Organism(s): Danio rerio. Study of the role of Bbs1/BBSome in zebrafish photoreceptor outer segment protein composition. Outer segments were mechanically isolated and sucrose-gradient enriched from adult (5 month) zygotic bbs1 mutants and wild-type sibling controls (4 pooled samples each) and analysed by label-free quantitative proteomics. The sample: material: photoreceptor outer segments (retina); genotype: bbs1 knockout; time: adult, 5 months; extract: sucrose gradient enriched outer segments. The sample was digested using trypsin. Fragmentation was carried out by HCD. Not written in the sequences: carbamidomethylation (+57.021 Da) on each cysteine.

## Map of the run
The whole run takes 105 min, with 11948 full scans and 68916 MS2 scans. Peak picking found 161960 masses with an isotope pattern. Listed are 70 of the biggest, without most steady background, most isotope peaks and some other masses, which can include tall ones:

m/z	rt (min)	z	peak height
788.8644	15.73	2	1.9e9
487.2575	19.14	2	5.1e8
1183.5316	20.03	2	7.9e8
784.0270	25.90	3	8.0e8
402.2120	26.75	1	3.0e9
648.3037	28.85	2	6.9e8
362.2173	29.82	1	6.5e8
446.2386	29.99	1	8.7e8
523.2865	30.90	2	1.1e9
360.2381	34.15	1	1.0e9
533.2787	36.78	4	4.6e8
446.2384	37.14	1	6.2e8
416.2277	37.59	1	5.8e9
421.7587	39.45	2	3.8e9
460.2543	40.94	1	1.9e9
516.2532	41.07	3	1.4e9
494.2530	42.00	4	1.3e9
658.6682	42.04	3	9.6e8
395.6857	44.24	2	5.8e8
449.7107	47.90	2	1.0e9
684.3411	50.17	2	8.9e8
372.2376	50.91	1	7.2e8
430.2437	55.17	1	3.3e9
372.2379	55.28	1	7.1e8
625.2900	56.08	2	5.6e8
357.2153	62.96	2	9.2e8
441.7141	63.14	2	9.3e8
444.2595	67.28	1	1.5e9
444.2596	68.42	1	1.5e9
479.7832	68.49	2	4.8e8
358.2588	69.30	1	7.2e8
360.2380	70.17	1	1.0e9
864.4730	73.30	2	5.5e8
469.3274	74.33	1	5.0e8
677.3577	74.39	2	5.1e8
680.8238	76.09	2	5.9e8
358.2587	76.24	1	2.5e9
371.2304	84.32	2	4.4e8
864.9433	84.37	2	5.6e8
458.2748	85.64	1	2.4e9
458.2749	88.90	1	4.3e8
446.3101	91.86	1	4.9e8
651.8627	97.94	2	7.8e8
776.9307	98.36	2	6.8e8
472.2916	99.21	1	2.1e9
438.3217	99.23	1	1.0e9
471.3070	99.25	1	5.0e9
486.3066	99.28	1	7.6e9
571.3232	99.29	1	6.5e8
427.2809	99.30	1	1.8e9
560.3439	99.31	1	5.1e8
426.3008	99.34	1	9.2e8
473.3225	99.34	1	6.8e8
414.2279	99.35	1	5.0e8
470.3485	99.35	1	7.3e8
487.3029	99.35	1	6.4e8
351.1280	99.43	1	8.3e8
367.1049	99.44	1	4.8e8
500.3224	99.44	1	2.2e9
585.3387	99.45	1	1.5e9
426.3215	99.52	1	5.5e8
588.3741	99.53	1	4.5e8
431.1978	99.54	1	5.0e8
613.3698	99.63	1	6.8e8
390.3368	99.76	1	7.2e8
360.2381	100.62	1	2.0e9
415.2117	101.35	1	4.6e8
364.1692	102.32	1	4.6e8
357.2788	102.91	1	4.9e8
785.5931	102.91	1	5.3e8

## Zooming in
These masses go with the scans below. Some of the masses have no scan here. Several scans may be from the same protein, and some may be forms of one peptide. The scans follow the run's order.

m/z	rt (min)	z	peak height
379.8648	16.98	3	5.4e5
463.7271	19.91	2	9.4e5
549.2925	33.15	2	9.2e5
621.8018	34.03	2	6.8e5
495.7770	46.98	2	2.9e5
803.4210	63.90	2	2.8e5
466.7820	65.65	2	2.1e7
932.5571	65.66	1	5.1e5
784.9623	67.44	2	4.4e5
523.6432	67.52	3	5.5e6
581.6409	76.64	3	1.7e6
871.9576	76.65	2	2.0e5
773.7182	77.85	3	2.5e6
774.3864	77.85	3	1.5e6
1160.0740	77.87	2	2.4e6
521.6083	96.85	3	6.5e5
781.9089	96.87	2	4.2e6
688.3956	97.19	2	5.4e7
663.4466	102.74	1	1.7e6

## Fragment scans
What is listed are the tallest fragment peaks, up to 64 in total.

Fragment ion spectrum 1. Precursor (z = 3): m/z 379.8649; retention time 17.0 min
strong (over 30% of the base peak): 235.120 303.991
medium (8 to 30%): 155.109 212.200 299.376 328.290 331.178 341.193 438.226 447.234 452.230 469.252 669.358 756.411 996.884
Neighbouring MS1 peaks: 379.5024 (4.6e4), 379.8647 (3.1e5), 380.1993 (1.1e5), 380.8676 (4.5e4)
Interpretation: FPHSTVQGHK (99%)
From: Purine nucleoside phosphorylase (pnp6, Q1LWJ1)
Peak labels: y3 at 341.193 | y4 at 469.252 | y8²⁺ at 447.234 | y4-NH3 at 452.230 | y8-H2O²⁺ at 438.226

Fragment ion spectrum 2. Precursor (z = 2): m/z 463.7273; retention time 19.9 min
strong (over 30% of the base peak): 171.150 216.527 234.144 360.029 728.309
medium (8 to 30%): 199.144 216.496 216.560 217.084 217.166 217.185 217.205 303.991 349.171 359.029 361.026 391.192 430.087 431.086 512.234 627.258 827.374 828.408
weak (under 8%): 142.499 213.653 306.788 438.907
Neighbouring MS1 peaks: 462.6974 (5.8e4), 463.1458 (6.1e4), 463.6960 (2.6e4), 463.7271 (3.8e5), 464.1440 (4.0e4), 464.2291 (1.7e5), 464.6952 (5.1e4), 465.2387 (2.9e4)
Interpretation: VVTDYDSK (99%)
From: Purine nucleoside phosphorylase (pnp6, Q1LWJ1)
Peak labels: y2 at 234.144 | y3 at 349.171 | y4 at 512.234 | y5 at 627.258 | y6 at 728.309 | y7 at 827.374 | b2 at 199.144 | a2 at 171.150 | internal-TD at 217.084

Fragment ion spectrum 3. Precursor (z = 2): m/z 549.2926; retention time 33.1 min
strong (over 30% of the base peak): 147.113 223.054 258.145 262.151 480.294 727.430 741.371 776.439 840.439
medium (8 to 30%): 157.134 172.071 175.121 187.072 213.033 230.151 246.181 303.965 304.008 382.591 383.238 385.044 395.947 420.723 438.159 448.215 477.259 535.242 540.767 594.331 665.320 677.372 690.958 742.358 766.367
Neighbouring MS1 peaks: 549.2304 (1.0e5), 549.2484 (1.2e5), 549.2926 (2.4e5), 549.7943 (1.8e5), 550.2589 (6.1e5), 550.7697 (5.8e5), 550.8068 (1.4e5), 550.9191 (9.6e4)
Interpretation: SGIVM(ox)NPHVK (99%)
From: ATP synthase peripheral stalk subunit OSCP, mitochondrial (atp5po, Q6DRD1)
Peak labels: y1 at 147.113 | y2 at 246.181 | y3 at 383.238 | y4 at 480.294 | y5 at 594.331 | y6 at 741.371 | y7 at 840.439 | y7²⁺ at 420.723 | b3 at 258.145 | y6-CH4SO at 677.372 | y7-CH4SO at 776.439 | a3 at 230.151

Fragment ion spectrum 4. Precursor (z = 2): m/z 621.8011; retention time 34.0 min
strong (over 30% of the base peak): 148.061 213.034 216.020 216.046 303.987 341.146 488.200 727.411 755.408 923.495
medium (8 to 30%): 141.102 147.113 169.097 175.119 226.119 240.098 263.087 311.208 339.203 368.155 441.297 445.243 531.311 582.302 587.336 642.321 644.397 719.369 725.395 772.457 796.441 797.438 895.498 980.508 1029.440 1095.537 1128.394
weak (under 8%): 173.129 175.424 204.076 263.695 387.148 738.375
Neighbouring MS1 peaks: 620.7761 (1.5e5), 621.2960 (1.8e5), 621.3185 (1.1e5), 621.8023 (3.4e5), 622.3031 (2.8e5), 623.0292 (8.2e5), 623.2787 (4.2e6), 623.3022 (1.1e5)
Interpretation: RIEENLPAGDE (99%)
From: Trafficking protein particle complex subunit (trappc3, Q6DC31)
Peak labels: y1 at 148.061 | y2 at 263.087 | y5 at 488.200 | b5 at 642.321 | b6 at 755.408 | b8 at 923.495 | b9 at 980.508 | b10 at 1095.537 | b6-NH3 at 738.375 | a6 at 727.411 | a8 at 895.498 | internal-PAG at 226.119 | internal-LPAG at 339.203 | internal-PAGD at 341.146

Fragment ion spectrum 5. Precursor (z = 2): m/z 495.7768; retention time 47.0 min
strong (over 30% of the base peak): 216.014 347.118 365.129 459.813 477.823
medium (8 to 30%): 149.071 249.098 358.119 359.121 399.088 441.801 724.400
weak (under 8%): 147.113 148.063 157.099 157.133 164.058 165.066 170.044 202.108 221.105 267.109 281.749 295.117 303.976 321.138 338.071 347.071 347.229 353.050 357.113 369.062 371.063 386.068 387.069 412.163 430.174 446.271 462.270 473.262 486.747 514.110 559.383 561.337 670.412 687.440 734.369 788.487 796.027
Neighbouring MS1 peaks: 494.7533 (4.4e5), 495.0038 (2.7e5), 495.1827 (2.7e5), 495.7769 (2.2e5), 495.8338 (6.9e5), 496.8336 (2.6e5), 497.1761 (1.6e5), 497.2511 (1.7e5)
Interpretation: DSTQVLSLK (90%)
From: Small integral membrane protein 12 (smim12, Q5BKW8)
Peak labels: y1 at 147.113 | y3 at 347.229 | y5 at 559.383 | y6 at 687.440 | y7 at 788.487 | y6-NH3 at 670.412

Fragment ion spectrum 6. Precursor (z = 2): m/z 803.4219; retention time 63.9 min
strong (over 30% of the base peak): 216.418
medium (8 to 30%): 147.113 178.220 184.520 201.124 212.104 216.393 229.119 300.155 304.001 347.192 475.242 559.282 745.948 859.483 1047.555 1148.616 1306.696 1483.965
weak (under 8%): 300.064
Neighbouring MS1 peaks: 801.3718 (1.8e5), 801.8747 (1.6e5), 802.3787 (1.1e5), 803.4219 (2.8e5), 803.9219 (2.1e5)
Interpretation: DLASATSTSAILQAEK (99%)
From: General vesicular transport factor p115 (uso1, Q7ZW40)
Peak labels: y1 at 147.113 | y3 at 347.192 | y4 at 475.242 | y8 at 859.483 | y10 at 1047.555 | y11 at 1148.616 | y13 at 1306.696 | b2 at 229.119 | b3 at 300.155 | b6 at 559.282 | a2 at 201.124

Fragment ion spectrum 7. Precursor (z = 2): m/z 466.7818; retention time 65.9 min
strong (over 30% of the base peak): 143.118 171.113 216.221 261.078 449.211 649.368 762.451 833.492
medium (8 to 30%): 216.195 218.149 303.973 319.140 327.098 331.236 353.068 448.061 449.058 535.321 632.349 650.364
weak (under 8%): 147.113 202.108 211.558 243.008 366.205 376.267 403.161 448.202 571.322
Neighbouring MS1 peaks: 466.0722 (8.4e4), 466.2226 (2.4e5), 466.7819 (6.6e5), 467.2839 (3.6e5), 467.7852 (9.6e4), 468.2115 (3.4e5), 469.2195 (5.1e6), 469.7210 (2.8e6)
Interpretation: VALNGFLAK (99%)
From: ATP synthase peripheral stalk subunit OSCP, mitochondrial (atp5po, Q6DRD1)
Peak labels: y1 at 147.113 | y2 at 218.149 | y3 at 331.236 | y5 at 535.321 | y6 at 649.368 | y7 at 762.451 | y8 at 833.492 | b2 at 171.113 | y6-NH3 at 632.349 | a2 at 143.118 | internal-NGF at 319.140

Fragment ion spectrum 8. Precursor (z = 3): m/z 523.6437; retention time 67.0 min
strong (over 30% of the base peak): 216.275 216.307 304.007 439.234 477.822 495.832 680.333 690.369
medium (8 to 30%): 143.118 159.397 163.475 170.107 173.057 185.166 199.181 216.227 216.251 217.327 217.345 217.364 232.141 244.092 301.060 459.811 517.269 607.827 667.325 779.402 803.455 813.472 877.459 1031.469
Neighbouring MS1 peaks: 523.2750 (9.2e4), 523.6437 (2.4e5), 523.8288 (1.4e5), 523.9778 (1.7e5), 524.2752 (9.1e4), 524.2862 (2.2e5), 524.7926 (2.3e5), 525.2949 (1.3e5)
Interpretation: LIKPPIQVYGVEGR (90%)
From: ATP synthase peripheral stalk subunit OSCP, mitochondrial (atp5po, Q6DRD1)
Peak labels: y2 at 232.141 | y5 at 517.269 | y6 at 680.333 | y7 at 779.402 | y11²⁺ at 607.827 | a2 at 199.181

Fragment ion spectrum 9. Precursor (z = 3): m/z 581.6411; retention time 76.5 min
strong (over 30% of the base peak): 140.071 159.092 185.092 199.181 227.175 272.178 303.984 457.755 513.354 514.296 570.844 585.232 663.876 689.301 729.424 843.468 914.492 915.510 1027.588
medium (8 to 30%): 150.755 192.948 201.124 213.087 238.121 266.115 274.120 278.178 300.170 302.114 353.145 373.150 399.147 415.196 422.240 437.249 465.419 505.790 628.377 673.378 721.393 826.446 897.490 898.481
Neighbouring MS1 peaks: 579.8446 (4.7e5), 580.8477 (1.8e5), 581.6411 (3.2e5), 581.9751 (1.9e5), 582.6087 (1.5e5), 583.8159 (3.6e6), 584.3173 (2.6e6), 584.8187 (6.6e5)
Interpretation: ETADWLLANTDIRPK (99%)
From: Purine nucleoside phosphorylase (pnp6, Q1LWJ1)
Peak labels: y4 at 513.354 | y5 at 628.377 | y6 at 729.424 | y7 at 843.468 | y7²⁺ at 422.240 | y8 at 914.492 | y8²⁺ at 457.755 | y9 at 1027.588 | y9²⁺ at 514.296 | y10²⁺ at 570.844 | y11²⁺ at 663.876 | y12²⁺ at 721.393 | y7-NH3 at 826.446 | y8-NH3 at 897.490 | y9-NH3²⁺ at 505.790 | b2-H2O at 213.087 | b4-H2O at 399.147 | b5-H2O at 585.232 | internal-LL-CO at 199.181 | internal-LL at 227.175 | internal-WL-CO at 272.178 | internal-DW-CO at 274.120 | internal-WL at 300.170 | internal-DW at 302.114 | internal-ADW at 373.150 | internal-DWL at 415.196 | immonium W at 159.092

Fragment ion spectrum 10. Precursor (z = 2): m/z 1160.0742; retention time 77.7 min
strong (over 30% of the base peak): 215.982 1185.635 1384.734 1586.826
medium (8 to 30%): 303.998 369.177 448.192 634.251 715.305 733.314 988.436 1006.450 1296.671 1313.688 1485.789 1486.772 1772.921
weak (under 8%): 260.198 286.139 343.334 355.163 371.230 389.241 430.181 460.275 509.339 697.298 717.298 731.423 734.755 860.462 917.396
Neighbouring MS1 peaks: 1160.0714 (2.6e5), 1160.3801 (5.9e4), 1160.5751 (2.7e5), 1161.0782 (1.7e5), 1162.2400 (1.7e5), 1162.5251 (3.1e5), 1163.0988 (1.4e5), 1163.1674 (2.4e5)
Interpretation: GEVTCSVTTAQPLDEASLAELK (99%)
From: ATP synthase peripheral stalk subunit OSCP, mitochondrial (atp5po, Q6DRD1)
Peak labels: y2 at 260.198 | y3 at 389.241 | y4 at 460.275 | y7 at 731.423 | y8 at 860.462 | y11 at 1185.635 | y12 at 1313.688 | y13 at 1384.734 | y14 at 1485.789 | y15 at 1586.826 | y17 at 1772.921 | b3 at 286.139 | b6 at 634.251 | b7 at 733.314 | b10 at 1006.450 | y3-H2O at 371.230 | y12-NH3 at 1296.671 | b4-H2O at 369.177 | b7-H2O at 715.305 | b9-H2O at 917.396 | b10-H2O at 988.436

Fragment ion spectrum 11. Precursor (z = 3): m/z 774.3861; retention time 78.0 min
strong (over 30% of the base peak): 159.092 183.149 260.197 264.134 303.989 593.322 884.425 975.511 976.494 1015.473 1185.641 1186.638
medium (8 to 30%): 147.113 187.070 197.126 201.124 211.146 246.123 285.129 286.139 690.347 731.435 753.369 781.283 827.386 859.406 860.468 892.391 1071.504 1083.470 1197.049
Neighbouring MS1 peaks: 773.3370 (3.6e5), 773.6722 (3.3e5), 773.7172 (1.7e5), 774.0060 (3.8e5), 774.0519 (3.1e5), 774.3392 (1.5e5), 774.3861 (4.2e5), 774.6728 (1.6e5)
Interpretation: GEVTCSVTTAQPLDEASLAELK isolated at M+2 (90%)
From: ATP synthase peripheral stalk subunit OSCP, mitochondrial (atp5po, Q6DRD1)
Peak labels: y1 at 147.113 | y2 at 260.197 | y7 at 731.435 | y8 at 860.468 | y9 at 975.511 | y11 at 1185.641 | y11²⁺ at 593.322 | b2 at 187.070 | b3 at 286.139 | y11 13C at 1186.638

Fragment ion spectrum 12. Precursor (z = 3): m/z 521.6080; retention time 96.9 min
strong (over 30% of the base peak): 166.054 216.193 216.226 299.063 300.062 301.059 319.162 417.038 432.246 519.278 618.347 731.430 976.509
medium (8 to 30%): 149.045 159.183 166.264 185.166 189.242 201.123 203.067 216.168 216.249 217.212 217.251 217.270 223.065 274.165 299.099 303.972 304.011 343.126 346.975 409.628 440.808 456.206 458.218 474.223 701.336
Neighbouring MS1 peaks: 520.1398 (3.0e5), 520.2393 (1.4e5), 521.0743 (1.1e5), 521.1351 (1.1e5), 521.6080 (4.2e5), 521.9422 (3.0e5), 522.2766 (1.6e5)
Interpretation: SDASILGGMIVSIGDK (99%)
From: ATP synthase peripheral stalk subunit OSCP, mitochondrial (atp5po, Q6DRD1)
Peak labels: y3 at 319.162 | y4 at 432.246 | y5 at 519.278 | y6 at 618.347 | y7 at 731.430 | y10 at 976.509 | b2 at 203.067 | b5 at 474.223 | b4-H2O at 343.126 | b5-H2O at 456.206

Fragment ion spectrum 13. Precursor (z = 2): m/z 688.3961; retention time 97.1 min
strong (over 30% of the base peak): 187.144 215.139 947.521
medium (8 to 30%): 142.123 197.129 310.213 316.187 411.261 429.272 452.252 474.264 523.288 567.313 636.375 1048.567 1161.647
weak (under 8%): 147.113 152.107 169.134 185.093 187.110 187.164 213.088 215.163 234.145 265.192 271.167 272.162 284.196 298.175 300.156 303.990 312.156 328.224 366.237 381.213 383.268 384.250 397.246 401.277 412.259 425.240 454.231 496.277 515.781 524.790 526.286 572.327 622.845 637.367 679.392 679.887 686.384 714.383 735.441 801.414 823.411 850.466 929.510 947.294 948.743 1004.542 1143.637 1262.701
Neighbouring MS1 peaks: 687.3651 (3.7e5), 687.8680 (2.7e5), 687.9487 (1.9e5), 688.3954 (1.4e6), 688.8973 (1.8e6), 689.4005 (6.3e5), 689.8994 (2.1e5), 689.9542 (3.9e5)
Interpretation: LTLTPDVIAAFSK (99%)
From: ATP synthase peripheral stalk subunit OSCP, mitochondrial (atp5po, Q6DRD1)
Peak labels: y1 at 147.113 | y2 at 234.145 | y3 at 381.213 | y4 at 452.252 | y5 at 523.288 | y6 at 636.375 | y7 at 735.441 | y8 at 850.466 | y9 at 947.521 | y9²⁺ at 474.264 | y10 at 1048.567 | y10²⁺ at 524.790 | y11 at 1161.647 | y12 at 1262.701 | b2 at 215.139 | b3 at 328.224 | b4 at 429.272 | y9-H2O at 929.510 | y10-H2O²⁺ at 515.781 | y11-H2O at 1143.637 | y11-H2O²⁺ at 572.327 | y12-H2O²⁺ at 622.845 | b2-H2O at 197.129 | b3-H2O at 310.213 | b4-H2O at 411.261 | a2 at 187.144 | a4 at 401.277 | p-H2O²⁺ at 679.392 | p-NH3²⁺ at 679.887 | internal-PD-CO at 185.093 | internal-PD at 213.088 | internal-VIA at 284.196 | internal-TLT-H2O at 298.175 | internal-PDV at 312.156 | internal-TLT at 316.187 | internal-PDVI at 425.240 | internal-PDVIA at 496.277 | internal-PDVIAA at 567.313

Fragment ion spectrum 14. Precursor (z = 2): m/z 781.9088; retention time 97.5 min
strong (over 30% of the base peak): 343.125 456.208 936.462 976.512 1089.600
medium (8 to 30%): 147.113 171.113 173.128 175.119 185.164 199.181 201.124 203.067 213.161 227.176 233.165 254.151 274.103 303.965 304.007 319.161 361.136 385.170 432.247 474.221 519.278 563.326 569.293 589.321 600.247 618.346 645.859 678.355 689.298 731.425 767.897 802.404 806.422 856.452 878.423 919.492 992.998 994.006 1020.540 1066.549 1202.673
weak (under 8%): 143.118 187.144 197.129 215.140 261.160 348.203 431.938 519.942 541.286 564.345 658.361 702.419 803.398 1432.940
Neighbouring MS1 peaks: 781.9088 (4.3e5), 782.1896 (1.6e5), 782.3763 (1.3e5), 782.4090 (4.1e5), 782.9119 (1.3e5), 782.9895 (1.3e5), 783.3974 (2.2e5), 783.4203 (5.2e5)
Same neutral mass as scan 12, in a different charge state. Shared peaks include scan 12's b2, b5, y3, y4, y5, y6, y7 and y10.
Interpretation: SDASILGGMIVSIGDK (99%)
From: ATP synthase peripheral stalk subunit OSCP, mitochondrial (atp5po, Q6DRD1)
Peak labels: y1 at 147.113 | y3 at 319.161 | y4 at 432.247 | y5 at 519.278 | y6 at 618.346 | y7 at 731.425 | y9 at 919.492 | y10 at 976.512 | y11 at 1089.600 | y12 at 1202.673 | b2 at 203.067 | b3 at 274.103 | b4 at 361.136 | b5 at 474.221 | b4-H2O at 343.125 | b5-H2O at 456.208 | b6-H2O at 569.293 | internal-LG-CO at 143.118 | internal-LG at 171.113 | internal-SI-CO at 173.128 | internal-IV-CO at 185.164 | internal-IL-CO at 199.181 | internal-SI at 201.124 | internal-IV at 213.161 | internal-IL at 227.176

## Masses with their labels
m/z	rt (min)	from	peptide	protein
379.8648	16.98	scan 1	FPHSTVQGHK	pnp6
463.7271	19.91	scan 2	VVTDYDSK	pnp6
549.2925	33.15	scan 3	SGIVM(ox)NPHVK	atp5po
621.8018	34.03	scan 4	RIEENLPAGDE	trappc3
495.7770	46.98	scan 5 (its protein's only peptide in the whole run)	DSTQVLSLK	smim12 (rests on one peptide)
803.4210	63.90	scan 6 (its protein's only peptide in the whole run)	DLASATSTSAILQAEK	uso1 (rests on one peptide)
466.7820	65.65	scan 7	VALNGFLAK	atp5po
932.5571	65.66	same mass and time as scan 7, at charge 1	VALNGFLAK	atp5po
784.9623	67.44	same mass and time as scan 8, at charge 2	LIKPPIQVYGVEGR	atp5po
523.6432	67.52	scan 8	LIKPPIQVYGVEGR	atp5po
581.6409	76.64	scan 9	ETADWLLANTDIRPK	pnp6
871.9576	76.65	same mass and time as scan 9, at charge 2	ETADWLLANTDIRPK	pnp6
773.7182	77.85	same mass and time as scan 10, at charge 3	GEVTCSVTTAQPLDEASLAELK	atp5po
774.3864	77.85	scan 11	GEVTCSVTTAQPLDEASLAELK isolated at M+2	atp5po
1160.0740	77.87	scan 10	GEVTCSVTTAQPLDEASLAELK	atp5po
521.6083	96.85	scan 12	SDASILGGMIVSIGDK	atp5po
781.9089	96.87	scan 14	SDASILGGMIVSIGDK	atp5po
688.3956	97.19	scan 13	LTLTPDVIAAFSK	atp5po
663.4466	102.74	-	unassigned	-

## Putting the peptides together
- Scans 1, 2 and 9: 3 peptides of Purine nucleoside phosphorylase (pnp6, Q1LWJ1). These scans cover residues 16-30, 60-69 and 249-256 of its 286 residues.
- Scans 3, 7, 8, 10, 11, 12, 13 and 14: 6 peptides of ATP synthase peripheral stalk subunit OSCP, mitochondrial (atp5po, Q6DRD1). These scans cover residues 24-37, 72-81, 115-127, 134-164 and 174-189 of its 209 residues.